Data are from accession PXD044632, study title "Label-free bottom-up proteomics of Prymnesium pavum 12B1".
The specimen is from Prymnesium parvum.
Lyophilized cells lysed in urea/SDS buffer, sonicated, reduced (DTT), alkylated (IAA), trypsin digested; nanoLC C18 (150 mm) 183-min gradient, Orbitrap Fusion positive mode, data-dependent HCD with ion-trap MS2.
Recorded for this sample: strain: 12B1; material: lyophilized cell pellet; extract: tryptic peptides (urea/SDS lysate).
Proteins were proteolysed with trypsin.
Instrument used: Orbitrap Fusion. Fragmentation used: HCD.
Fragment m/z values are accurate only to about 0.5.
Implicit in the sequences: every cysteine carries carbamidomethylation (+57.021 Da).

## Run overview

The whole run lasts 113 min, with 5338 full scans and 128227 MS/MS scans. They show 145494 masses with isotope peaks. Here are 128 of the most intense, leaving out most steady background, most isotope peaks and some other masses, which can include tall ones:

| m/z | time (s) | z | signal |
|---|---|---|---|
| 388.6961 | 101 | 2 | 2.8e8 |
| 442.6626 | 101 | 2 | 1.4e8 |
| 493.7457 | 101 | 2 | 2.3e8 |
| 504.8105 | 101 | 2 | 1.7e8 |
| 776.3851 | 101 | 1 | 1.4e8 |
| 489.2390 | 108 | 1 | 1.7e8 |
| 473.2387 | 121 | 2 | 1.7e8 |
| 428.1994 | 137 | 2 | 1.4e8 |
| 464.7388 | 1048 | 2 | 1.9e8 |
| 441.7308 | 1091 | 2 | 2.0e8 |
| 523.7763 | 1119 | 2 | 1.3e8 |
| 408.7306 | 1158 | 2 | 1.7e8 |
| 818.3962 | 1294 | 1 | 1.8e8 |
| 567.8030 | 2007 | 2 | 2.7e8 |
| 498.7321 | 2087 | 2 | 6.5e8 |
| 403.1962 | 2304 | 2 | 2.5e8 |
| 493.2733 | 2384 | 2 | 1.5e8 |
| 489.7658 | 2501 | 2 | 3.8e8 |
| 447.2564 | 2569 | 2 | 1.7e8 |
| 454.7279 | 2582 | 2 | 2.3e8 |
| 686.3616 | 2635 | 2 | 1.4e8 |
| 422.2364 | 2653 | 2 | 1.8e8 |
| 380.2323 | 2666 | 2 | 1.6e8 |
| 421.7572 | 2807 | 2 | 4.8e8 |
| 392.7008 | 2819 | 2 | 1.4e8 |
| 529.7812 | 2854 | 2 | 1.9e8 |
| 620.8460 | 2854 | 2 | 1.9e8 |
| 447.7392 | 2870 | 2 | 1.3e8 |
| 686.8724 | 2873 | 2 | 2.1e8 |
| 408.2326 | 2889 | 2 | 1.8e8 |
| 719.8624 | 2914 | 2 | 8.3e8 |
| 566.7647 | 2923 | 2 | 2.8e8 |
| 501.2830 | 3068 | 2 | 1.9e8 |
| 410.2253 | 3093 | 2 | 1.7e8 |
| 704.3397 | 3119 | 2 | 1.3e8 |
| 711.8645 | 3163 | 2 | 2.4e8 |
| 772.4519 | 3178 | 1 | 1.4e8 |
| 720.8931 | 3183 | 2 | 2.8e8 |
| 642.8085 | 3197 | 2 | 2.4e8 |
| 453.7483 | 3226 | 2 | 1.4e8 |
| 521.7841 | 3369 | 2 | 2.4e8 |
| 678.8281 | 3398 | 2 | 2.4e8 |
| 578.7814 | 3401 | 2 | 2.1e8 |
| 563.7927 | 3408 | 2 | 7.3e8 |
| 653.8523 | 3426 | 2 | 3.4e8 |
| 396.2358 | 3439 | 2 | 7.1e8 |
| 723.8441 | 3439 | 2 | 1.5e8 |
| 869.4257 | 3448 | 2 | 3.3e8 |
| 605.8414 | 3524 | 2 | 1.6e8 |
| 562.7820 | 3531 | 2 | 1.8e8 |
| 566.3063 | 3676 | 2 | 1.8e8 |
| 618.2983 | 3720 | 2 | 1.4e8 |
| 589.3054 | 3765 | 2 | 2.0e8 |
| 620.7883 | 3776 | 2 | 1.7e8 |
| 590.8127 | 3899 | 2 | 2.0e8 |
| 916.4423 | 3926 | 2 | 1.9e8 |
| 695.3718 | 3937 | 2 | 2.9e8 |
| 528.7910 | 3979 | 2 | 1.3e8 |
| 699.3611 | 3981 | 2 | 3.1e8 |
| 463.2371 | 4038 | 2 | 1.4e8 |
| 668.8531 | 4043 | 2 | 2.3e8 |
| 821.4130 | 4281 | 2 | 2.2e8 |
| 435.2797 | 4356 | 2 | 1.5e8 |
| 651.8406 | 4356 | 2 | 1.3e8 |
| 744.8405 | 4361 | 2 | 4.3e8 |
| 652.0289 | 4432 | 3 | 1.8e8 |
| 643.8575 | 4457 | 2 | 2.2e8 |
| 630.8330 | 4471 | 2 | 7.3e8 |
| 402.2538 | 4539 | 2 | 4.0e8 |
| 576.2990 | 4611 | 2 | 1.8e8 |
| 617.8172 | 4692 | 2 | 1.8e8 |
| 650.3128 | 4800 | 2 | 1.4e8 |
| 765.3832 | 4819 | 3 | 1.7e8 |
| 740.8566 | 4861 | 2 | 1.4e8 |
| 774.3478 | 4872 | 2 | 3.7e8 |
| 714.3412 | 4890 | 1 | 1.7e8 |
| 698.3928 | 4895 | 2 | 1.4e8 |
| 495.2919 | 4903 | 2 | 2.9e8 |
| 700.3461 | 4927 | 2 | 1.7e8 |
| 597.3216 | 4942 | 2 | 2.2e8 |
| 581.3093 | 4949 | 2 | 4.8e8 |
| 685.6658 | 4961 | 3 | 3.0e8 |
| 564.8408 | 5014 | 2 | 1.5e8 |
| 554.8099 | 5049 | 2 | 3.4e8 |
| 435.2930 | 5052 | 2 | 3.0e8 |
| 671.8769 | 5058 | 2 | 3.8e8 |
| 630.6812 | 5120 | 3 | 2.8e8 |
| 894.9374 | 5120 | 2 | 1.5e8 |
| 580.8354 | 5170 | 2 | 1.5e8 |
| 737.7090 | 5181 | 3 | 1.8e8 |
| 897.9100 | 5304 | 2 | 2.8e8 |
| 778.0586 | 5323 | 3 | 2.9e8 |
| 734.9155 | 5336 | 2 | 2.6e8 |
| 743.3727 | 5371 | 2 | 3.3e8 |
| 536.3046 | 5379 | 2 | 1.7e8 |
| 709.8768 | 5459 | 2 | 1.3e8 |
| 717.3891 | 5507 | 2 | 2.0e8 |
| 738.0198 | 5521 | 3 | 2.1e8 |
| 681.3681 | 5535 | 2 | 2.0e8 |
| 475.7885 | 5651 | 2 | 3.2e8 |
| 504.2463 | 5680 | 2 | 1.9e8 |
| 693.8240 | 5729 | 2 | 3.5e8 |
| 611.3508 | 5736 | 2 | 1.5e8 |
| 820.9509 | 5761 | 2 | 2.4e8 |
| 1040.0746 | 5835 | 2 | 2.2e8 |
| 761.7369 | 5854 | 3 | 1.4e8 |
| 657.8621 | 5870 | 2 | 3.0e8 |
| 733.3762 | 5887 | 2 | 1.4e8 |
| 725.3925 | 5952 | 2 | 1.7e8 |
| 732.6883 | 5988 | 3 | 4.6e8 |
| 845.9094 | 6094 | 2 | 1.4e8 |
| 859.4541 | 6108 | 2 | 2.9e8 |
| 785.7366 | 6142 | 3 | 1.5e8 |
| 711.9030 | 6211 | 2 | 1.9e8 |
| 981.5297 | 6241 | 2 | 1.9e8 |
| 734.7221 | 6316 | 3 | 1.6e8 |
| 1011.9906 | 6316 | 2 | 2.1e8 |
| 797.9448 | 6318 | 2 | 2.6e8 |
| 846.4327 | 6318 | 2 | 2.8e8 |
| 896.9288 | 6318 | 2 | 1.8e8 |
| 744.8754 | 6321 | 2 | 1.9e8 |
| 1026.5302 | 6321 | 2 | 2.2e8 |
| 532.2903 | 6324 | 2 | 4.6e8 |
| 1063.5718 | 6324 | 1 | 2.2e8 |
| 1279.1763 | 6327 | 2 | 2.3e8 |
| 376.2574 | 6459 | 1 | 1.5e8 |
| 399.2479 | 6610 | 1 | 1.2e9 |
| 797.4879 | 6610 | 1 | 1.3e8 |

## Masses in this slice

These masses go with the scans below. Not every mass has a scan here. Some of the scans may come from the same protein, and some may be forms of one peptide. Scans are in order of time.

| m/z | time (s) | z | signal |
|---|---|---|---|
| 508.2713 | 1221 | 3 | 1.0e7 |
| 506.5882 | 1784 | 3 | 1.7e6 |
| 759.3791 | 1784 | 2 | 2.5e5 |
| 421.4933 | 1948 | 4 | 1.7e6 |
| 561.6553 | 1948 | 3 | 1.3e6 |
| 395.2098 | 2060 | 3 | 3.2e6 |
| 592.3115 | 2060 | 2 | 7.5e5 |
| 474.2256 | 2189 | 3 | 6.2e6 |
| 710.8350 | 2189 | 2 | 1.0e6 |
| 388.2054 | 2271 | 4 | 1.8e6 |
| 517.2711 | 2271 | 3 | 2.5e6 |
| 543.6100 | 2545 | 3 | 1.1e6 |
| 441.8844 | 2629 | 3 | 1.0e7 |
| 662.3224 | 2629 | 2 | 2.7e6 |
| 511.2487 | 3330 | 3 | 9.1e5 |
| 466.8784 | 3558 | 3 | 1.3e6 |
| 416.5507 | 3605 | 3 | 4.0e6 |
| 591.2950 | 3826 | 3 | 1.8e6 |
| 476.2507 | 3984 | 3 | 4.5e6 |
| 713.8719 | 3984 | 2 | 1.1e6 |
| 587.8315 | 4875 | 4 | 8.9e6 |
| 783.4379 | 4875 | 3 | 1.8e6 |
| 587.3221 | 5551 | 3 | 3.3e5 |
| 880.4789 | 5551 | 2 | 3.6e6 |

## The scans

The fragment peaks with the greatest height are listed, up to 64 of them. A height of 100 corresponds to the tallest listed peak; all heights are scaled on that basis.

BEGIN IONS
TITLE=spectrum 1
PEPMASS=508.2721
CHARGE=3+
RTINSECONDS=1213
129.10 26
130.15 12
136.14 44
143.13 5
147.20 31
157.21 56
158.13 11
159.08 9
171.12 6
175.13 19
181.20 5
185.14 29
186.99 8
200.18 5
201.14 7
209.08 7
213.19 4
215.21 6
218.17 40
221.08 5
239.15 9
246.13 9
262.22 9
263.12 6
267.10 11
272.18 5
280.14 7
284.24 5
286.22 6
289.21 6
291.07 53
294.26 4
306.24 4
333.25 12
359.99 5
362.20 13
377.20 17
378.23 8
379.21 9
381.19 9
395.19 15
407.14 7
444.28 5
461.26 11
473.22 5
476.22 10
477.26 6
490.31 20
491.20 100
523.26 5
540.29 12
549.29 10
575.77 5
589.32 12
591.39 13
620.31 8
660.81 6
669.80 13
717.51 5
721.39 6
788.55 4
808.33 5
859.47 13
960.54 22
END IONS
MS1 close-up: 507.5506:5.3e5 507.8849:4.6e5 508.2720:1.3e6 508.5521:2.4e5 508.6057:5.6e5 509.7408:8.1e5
Assignment: ALVAAHTAAQQQSAR
ID confidence: confident
Matched peaks:
a_2 or y_1-H2O: 157.21
y_1: 175.13
b_2: 185.14
y_2: 246.13
b_3: 284.24
y_3: 333.25
y_4-NH3: 444.28
y_4: 461.26
y_10-H2O^2+: 540.29
y_10^2+: 549.29
y_11-H2O^2+: 575.77
y_5: 589.32
y_12^2+: 620.31
y_13-H2O^2+: 660.81
y_13^2+: 669.80
y_8: 859.47
y_9: 960.54

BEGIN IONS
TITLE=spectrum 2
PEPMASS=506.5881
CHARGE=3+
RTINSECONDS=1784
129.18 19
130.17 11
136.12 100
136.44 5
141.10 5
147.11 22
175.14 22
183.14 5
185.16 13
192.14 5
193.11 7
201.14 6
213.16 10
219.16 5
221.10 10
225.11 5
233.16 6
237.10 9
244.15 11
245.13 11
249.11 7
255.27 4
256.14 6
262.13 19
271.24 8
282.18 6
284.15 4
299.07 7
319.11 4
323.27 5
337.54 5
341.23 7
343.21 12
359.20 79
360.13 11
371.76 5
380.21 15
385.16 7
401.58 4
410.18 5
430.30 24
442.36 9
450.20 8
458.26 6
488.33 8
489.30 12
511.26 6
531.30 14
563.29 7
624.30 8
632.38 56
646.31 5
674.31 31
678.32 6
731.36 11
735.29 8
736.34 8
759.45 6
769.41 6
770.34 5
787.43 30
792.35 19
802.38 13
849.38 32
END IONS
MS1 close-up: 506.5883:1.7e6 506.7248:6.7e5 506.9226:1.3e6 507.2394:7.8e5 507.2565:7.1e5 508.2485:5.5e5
Assignment: YTSHGQLVTTAPDK
ID confidence: confident
Matched peaks:
y_1-H2O: 129.18
Y immonium: 136.12
y_1: 147.11
a_2: 237.10
y_2-H2O: 244.15
y_2-NH3 or b_4^2+: 245.13
y_2: 262.13
y_3-H2O: 341.23
y_3: 359.20
y_3 isotope: 360.13
y_4: 430.30
b_4: 489.30
y_5: 531.30
y_6: 632.38
a_6: 646.31
b_6: 674.31
y_7: 731.36
b_7-H2O: 769.41
b_7: 787.43

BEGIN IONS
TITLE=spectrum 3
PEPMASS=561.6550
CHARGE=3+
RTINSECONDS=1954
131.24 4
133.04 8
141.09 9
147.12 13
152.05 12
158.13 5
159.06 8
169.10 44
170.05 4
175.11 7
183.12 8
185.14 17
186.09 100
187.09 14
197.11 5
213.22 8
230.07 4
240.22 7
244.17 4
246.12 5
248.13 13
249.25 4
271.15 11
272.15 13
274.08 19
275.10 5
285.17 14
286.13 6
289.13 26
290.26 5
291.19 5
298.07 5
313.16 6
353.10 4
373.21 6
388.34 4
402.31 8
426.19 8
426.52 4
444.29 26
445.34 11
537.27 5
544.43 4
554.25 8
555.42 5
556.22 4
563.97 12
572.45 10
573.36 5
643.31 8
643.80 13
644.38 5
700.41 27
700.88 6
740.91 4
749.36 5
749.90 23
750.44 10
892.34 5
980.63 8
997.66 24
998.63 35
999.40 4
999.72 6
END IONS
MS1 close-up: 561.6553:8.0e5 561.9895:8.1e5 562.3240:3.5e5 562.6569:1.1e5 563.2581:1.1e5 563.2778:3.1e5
Assignment: GQVLCKPNTIKPVTK
ID confidence: confident
Matched peaks:
y_1: 147.12
a_2: 158.13
b_2-NH3: 169.10
b_2: 186.09
y_2: 248.13
b_3: 285.17
y_4-H2O: 426.19
y_4: 444.29
y_5: 572.45
y_5 isotope: 573.36
y_11^2+: 643.80
y_13^2+: 749.90
y_9: 997.66
b_9: 998.63

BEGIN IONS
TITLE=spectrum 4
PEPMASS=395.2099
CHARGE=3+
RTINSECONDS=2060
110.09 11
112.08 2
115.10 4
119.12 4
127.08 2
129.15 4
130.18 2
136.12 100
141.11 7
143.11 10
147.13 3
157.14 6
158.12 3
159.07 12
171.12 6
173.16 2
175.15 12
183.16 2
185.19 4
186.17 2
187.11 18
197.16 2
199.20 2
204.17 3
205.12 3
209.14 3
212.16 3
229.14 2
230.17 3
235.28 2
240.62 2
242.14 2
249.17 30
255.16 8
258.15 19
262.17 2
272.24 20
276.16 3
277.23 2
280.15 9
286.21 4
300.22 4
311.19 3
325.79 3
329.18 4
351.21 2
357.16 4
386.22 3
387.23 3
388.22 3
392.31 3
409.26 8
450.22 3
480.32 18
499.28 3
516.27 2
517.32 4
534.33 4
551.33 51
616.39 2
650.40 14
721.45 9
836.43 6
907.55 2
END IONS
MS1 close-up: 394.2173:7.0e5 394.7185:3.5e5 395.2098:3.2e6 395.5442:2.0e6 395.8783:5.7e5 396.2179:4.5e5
Assignment: YIADAVAAHPR
ID confidence: confident
Matched peaks:
H immonium: 110.09
Y immonium: 136.12
y_1-H2O: 157.14
y_1: 175.15
y_3^2+: 205.12
a_2: 249.17
y_2-NH3: 255.16
y_2: 272.24
y_5^2+: 276.16
y_6^2+: 325.79
y_3: 409.26
y_4: 480.32
b_5-H2O: 516.27
b_5: 534.33
y_5: 551.33
y_6: 650.40
y_7: 721.45
y_8: 836.43
y_9: 907.55

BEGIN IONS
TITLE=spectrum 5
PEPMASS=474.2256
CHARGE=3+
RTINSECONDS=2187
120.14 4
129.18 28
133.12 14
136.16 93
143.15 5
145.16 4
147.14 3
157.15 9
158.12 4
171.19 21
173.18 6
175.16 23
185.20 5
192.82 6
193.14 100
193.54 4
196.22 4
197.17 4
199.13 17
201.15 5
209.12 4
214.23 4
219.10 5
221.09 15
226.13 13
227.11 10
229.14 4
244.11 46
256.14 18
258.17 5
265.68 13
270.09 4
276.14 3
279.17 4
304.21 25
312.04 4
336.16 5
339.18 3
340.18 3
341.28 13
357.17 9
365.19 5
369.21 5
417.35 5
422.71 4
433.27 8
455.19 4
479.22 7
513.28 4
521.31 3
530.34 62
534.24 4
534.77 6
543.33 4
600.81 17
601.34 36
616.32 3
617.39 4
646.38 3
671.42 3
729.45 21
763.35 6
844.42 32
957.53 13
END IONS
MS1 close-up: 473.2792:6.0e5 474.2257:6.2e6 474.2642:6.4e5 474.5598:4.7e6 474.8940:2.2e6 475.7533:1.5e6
Assignment: GYDQIDKAPEER
ID confidence: confident
Matched peaks:
Y immonium: 136.16
y_1-H2O: 157.15
y_1: 175.16
a_2: 193.14
b_2: 221.09
y_6^3+: 244.11
y_4^2+: 265.68
y_2: 304.21
b_3: 336.16
y_6^2+: 365.19
y_7^2+: 422.71
y_3: 433.27
y_8^2+: 479.22
y_4-NH3: 513.28
y_4: 530.34
y_9^2+: 543.33
y_10^2+: 600.81
y_5: 601.34
y_6: 729.45
y_7: 844.42
y_8: 957.53

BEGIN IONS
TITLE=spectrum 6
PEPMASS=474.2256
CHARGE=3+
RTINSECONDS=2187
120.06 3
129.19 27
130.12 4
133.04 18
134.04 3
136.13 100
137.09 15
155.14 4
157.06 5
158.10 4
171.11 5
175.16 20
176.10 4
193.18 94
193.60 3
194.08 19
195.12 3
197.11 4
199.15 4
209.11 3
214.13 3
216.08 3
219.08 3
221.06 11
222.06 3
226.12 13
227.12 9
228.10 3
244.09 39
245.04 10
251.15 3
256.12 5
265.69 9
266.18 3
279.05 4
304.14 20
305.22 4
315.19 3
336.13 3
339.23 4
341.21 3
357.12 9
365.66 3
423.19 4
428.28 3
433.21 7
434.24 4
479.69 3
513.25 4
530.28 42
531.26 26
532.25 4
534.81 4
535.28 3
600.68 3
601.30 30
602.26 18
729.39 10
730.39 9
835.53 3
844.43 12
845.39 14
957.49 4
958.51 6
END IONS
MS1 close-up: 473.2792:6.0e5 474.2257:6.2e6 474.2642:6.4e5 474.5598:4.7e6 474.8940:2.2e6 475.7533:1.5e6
The same precursor as scan 5 and at about the same time. Recurring here: that scan's y_3, y_4, y_4^2+, y_5, y_6, y_6^3+, y_7 and y_8.
Assignment: GYDQIDKAPEER
ID confidence: confident
Matched peaks:
Y immonium: 136.13
y_1: 175.16
a_2: 193.18
b_2: 221.06
y_6^3+: 244.09
y_4^2+: 265.69
y_2: 304.14
b_3: 336.13
y_3: 433.21
y_4-NH3: 513.25
y_4: 530.28
y_5: 601.30
y_6: 729.39
y_7: 844.43
y_8: 957.49

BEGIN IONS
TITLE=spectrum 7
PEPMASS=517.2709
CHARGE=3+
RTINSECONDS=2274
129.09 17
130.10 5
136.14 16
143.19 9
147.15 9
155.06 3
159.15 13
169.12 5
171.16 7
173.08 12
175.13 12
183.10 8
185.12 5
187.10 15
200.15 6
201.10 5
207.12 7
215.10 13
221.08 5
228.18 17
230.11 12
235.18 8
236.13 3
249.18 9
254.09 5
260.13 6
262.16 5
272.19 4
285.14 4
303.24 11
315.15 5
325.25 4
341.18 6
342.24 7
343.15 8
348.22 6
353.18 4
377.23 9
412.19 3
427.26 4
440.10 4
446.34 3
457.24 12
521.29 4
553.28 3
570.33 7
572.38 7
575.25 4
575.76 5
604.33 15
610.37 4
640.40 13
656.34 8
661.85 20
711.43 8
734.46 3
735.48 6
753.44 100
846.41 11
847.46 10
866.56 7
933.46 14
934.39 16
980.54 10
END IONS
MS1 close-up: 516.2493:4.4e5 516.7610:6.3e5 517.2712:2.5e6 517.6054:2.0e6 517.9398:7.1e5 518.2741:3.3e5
Assignment: GAVDGGLNIPHSEKR
ID confidence: confident
Matched peaks:
b_2: 129.09
y_1: 175.13
a_3: 200.15
b_3: 228.18
y_4^2+: 260.13
y_2: 303.24
a_4: 315.15
b_4-H2O: 325.25
b_4: 343.15
y_6^2+: 377.23
b_6: 457.24
b_7: 570.33
y_10^2+: 575.76
y_11^2+: 604.33
y_5: 656.34
y_12^2+: 661.85
y_13^2+: 711.43
y_6-H2O: 735.48
y_6: 753.44
y_7: 866.56
y_8: 980.54

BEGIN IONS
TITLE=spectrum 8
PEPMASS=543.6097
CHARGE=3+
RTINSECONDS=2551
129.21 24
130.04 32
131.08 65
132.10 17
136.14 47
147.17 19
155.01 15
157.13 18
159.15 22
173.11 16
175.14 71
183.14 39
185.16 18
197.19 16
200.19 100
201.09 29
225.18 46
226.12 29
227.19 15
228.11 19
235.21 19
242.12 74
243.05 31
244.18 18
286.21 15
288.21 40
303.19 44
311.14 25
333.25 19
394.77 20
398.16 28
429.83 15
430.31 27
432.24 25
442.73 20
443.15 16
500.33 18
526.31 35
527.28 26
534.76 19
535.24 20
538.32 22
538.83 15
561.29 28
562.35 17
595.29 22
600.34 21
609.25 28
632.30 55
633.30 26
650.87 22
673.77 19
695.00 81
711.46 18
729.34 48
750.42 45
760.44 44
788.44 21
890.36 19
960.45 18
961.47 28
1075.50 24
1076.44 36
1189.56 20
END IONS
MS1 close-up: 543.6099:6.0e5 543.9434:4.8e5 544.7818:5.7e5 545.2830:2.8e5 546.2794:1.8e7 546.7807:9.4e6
Assignment: LQAQLDAEKAEEQR
ID confidence: confident
Matched peaks:
y_1-H2O or b_3^2+: 157.13
y_1: 175.14
b_2-NH3: 225.18
b_2: 242.12
y_2-NH3: 286.21
y_2: 303.19
y_3: 432.24
b_10^2+: 534.76
y_9^2+: 538.32
y_4: 561.29
y_10^2+: 595.29
y_5: 632.30
y_5 isotope: 633.30
y_6: 760.44
y_8: 960.45
y_9: 1075.50

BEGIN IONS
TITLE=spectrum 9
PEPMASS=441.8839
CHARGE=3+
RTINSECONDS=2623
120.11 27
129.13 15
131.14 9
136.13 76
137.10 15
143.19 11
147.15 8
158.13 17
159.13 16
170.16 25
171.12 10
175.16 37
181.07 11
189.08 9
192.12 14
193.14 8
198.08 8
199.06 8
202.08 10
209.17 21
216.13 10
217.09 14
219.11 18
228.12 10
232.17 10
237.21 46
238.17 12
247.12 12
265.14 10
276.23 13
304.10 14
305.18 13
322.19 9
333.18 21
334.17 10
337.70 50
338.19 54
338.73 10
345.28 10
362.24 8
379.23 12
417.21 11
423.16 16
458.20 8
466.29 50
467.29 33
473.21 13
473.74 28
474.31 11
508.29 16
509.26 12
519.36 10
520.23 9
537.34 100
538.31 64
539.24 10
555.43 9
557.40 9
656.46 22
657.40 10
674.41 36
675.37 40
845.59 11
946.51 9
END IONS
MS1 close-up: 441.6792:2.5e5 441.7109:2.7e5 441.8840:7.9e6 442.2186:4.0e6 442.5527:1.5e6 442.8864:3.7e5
Assignment: GGTYTGIHASGFR
ID confidence: confident
Matched peaks:
F immonium: 120.11
Y immonium: 136.13
y_1-NH3: 158.13
y_1: 175.16
b_3-H2O: 198.08
b_3-NH3: 199.06
b_3: 216.13
y_2: 322.19
y_6^2+: 337.70
y_3-NH3: 362.24
y_3 or b_4: 379.23
y_12^3+ or y_8^2+: 423.16
y_4: 466.29
y_9^2+ or b_10^2+: 473.21
y_5: 537.34
y_6: 674.41

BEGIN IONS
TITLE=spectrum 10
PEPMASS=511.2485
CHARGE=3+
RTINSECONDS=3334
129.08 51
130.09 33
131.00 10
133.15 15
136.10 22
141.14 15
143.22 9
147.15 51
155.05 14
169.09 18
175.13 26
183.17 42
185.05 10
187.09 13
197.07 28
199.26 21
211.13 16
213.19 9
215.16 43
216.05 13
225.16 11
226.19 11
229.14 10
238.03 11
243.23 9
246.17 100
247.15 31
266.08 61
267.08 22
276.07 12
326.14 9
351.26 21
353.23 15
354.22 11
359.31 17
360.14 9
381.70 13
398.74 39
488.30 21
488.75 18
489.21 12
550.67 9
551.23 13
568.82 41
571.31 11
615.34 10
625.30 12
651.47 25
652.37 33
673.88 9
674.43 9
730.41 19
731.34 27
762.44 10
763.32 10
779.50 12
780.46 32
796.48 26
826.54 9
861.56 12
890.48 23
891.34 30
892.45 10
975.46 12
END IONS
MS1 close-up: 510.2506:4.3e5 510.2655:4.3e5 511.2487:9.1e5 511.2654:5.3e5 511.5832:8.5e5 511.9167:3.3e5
Assignment: none found

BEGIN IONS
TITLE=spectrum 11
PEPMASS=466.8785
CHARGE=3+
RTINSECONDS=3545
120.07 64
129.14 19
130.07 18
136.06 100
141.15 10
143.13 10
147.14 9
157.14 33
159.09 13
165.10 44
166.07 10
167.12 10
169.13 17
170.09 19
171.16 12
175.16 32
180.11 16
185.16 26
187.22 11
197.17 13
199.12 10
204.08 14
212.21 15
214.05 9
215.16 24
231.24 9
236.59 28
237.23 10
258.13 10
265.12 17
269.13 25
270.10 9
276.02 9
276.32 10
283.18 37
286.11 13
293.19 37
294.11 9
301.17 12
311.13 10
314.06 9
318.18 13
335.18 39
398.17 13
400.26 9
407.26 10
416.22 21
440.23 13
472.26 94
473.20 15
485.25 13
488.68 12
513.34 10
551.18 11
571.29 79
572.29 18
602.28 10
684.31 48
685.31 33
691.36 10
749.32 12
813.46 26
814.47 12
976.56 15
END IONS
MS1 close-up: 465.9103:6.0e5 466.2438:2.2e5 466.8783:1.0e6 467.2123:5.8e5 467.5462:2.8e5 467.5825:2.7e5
Assignment: M(+15.99)QFYEIVHCR
ID confidence: confident
Matched peaks:
F immonium: 120.07
Y immonium: 136.06
y_1-H2O: 157.14
y_1: 175.16
y_3^2+: 236.59
b_2-H2O: 258.13
y_2-NH3: 318.18
y_2: 335.18
y_6^2+: 407.26
y_3: 472.26
y_3 isotope: 473.20
y_7^2+: 488.68
y_4: 571.29
y_4 isotope: 572.29
y_5: 684.31
y_6: 813.46
y_6 isotope: 814.47
y_7: 976.56

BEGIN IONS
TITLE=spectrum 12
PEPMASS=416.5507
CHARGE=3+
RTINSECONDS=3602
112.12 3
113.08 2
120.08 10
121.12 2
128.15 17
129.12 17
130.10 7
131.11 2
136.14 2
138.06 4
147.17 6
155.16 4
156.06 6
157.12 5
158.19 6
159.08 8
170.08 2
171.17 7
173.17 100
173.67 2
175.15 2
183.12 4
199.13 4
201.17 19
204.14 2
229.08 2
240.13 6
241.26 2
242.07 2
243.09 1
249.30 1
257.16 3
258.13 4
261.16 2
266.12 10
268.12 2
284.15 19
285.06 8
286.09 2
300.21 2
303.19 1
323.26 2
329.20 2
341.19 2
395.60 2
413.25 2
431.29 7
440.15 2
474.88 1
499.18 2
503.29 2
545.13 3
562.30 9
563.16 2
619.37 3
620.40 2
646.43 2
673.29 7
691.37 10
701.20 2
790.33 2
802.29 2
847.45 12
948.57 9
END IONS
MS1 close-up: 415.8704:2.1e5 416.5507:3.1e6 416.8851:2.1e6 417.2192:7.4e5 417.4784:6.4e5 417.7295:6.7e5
Assignment: TVVTGVEMFHK
ID confidence: confident
Matched peaks:
F immonium: 120.08
y_1: 147.17
a_2: 173.17
b_2-H2O: 183.12
b_2: 201.17
y_2-H2O: 266.12
y_2: 284.15
y_3: 431.29
y_4: 562.30
y_4 isotope: 563.16
y_5: 691.37
y_7: 847.45
y_8: 948.57

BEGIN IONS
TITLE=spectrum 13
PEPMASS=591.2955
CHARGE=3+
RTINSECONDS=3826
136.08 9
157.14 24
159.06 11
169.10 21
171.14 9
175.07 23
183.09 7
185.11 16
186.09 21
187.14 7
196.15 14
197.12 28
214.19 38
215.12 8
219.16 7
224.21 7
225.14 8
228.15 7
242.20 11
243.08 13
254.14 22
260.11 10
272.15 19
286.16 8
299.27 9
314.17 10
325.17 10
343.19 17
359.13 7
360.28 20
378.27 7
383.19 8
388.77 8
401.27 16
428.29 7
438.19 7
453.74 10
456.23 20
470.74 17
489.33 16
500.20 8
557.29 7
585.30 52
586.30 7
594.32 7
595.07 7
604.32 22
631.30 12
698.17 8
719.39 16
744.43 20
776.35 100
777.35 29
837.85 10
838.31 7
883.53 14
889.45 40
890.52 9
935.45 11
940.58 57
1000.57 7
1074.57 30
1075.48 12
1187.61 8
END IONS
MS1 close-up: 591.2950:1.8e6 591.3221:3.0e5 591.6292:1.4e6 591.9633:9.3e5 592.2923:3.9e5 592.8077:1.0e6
Assignment: PSSALELGQLGDDEGKR
ID confidence: confident
Matched peaks:
a_2 or y_1-H2O: 157.14
y_1: 175.07
b_2: 185.11
b_3-H2O: 254.14
b_3: 272.15
y_2-NH3: 286.16
b_4-H2O: 325.17
b_4: 343.19
y_10^3+: 359.13
y_3: 360.28
b_8^2+: 378.27
y_7^2+: 388.77
a_5: 428.29
b_5-H2O: 438.19
b_5: 456.23
y_4: 489.33
a_6: 557.29
y_11^2+: 594.32
y_5: 604.32
y_6: 719.39
y_7: 776.35
y_7 isotope: 777.35
y_16^2+: 837.85
b_9: 883.53
y_8: 889.45
y_8 isotope: 890.52
y_9-NH3: 1000.57
y_10: 1074.57
y_10 isotope: 1075.48
y_11: 1187.61

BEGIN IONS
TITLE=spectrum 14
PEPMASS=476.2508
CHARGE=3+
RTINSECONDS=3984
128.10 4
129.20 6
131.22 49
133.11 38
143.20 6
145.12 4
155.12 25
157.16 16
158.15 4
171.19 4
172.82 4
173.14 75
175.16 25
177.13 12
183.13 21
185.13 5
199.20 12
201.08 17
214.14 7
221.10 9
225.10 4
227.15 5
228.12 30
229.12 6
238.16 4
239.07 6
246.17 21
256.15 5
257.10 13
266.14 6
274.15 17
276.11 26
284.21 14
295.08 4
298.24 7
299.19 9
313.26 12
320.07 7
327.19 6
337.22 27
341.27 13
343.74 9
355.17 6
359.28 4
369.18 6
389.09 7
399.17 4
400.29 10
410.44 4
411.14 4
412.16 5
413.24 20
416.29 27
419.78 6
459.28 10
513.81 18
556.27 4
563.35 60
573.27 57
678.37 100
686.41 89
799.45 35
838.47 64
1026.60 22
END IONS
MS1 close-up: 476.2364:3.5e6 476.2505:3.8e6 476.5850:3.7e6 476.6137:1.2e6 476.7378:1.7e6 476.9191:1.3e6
Assignment: EATVGGLILCHTR
ID confidence: confident
Matched peaks:
y_1-H2O: 157.16
a_2: 173.14
y_1: 175.16
b_2-H2O: 183.13
b_2: 201.08
a_3: 274.15
y_2: 276.11
b_3-H2O: 284.21
y_5^2+: 343.74
y_6^2+: 400.29
y_3: 413.24
y_9^2+: 513.81
y_4-NH3: 556.27
y_10^2+: 563.35
y_4: 573.27
y_5: 686.41
y_6: 799.45
y_9: 1026.60

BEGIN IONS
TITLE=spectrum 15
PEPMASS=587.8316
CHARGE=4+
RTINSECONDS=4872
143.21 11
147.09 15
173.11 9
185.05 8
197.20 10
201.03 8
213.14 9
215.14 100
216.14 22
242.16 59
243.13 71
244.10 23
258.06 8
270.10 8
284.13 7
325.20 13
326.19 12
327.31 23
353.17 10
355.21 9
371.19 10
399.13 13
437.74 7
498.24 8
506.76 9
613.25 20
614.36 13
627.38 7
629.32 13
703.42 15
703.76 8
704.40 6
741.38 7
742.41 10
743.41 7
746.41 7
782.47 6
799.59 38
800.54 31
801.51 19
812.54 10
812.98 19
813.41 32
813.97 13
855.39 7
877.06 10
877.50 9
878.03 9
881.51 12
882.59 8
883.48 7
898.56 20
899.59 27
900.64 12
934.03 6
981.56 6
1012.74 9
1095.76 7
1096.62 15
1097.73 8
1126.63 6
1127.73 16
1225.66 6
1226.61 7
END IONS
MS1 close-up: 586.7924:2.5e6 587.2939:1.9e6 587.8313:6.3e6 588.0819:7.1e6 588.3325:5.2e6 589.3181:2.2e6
Assignment: IEAGIIKPGDEVDIVGIRPTQK
ID confidence: confident
Matched peaks:
y_1: 147.09
a_2: 215.14
b_2: 243.13
y_2-NH3: 258.06
b_4-H2O: 353.17
b_4: 371.19
b_10^2+: 498.24
y_11^2+: 613.25
y_5: 629.32
y_6: 742.41
y_7-NH3: 782.47
y_7: 799.59
y_15^2+: 812.54
y_8-NH3: 881.51
y_8-NH3 isotope: 882.59
y_8: 898.56
y_10: 1126.63
y_11: 1225.66

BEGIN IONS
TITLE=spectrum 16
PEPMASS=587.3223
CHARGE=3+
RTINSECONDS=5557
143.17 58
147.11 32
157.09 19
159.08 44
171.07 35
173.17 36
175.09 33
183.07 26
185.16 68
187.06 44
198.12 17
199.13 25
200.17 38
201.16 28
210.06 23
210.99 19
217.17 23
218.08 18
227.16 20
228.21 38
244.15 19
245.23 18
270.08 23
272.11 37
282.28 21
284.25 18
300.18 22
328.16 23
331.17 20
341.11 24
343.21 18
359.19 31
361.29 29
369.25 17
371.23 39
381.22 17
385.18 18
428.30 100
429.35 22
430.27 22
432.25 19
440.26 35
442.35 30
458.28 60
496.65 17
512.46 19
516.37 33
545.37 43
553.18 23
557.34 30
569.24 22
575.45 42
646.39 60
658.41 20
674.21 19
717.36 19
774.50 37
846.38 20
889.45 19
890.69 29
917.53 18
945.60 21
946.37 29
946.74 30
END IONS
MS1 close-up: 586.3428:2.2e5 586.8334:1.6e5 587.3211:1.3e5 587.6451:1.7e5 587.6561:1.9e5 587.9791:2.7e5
Assignment: VSSLAVVGASDGAAFPLAK
ID confidence: confident
Matched peaks:
y_1: 147.11
a_2: 159.08
b_2: 187.06
y_2-H2O: 200.17
y_3: 331.17
b_4-H2O: 369.25
y_4: 428.30
y_4 isotope: 429.35
a_5: 430.27
b_5-H2O: 440.26
b_5: 458.28
b_6: 557.34
y_5: 575.45
y_6: 646.39
y_7: 717.36
y_8: 774.50
y_9: 889.45

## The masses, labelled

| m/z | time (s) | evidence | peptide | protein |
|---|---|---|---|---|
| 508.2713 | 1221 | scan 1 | ALVAAHTAAQQQSAR | Guanine nucleotide-binding protein subunit beta-like protein (A0AB34ID48) |
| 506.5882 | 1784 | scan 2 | YTSHGQLVTTAPDK | YncI copper-binding domain-containing protein (A0AB34J3F4) |
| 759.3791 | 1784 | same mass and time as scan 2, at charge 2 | YTSHGQLVTTAPDK | YncI copper-binding domain-containing protein (A0AB34J3F4) |
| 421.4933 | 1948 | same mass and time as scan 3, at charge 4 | GQVLCKPNTIKPVTK | Elongation factor Tu (A0AB34K1T4) |
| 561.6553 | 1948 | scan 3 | GQVLCKPNTIKPVTK | Elongation factor Tu (A0AB34K1T4) |
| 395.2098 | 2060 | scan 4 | YIADAVAAHPR | Distal membrane arm assembly complex 2-like protein (A0AB34K2G3) |
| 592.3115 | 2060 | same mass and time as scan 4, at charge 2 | YIADAVAAHPR | Distal membrane arm assembly complex 2-like protein (A0AB34K2G3) |
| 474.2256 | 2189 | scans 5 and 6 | GYDQIDKAPEER | Elongation factor Tu (A0AB34K1T4) |
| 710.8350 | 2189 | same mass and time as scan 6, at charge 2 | GYDQIDKAPEER | Elongation factor Tu (A0AB34K1T4) |
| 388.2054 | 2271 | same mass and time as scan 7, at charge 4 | GAVDGGLNIPHSEKR | Large ribosomal subunit protein uL18 C-terminal eukaryotes domain-containing protein (A0AB34JFM4) |
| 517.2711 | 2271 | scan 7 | GAVDGGLNIPHSEKR | Large ribosomal subunit protein uL18 C-terminal eukaryotes domain-containing protein (A0AB34JFM4) |
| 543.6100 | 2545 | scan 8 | LQAQLDAEKAEEQR | Cilia- and flagella-associated protein 53 (A0AB34JZE6) |
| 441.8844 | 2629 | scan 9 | GGTYTGIHASGFR | RNA helicase (A0AB34J456) |
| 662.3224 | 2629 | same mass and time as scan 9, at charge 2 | GGTYTGIHASGFR | RNA helicase (A0AB34J456) |
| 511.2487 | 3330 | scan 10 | unlabelled | - |
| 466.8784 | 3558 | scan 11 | M(+15.99)QFYEIVHCR | Major facilitator superfamily (MFS) profile domain-containing protein (A0AB34J220) |
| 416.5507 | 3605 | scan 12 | TVVTGVEMFHK | Elongation factor Tu (A0AB34K1T4) |
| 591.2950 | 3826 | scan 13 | PSSALELGQLGDDEGKR | Uncharacterized protein (A0AB34ICF1) |
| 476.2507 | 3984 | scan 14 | EATVGGLILCHTR | RNA helicase (A0AB34J456) |
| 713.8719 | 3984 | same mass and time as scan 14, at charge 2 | EATVGGLILCHTR | RNA helicase (A0AB34J456) |
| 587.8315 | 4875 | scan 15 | IEAGIIKPGDEVDIVGIRPTQK | Elongation factor Tu (A0AB34K1T4) |
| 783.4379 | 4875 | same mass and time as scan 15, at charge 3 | IEAGIIKPGDEVDIVGIRPTQK | Elongation factor Tu (A0AB34K1T4) |
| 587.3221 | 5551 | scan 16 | VSSLAVVGASDGAAFPLAK | asparagine--tRNA ligase (A0AB34KAM8) |
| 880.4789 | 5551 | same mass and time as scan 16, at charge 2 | VSSLAVVGASDGAAFPLAK | asparagine--tRNA ligase (A0AB34KAM8) |

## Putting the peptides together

- Scans 3, 5, 6, 12 and 15: 4 peptides of Elongation factor Tu (AB1Y20_009925, A0AB34K1T4). These scans cover residues 100-111, 288-320 and 346-360 of its 449 residues.
- Scans 9 and 14: 2 peptides of RNA helicase (AB1Y20_005435, A0AB34J456). These scans cover residues 31-43 and 106-118 of its 420 residues.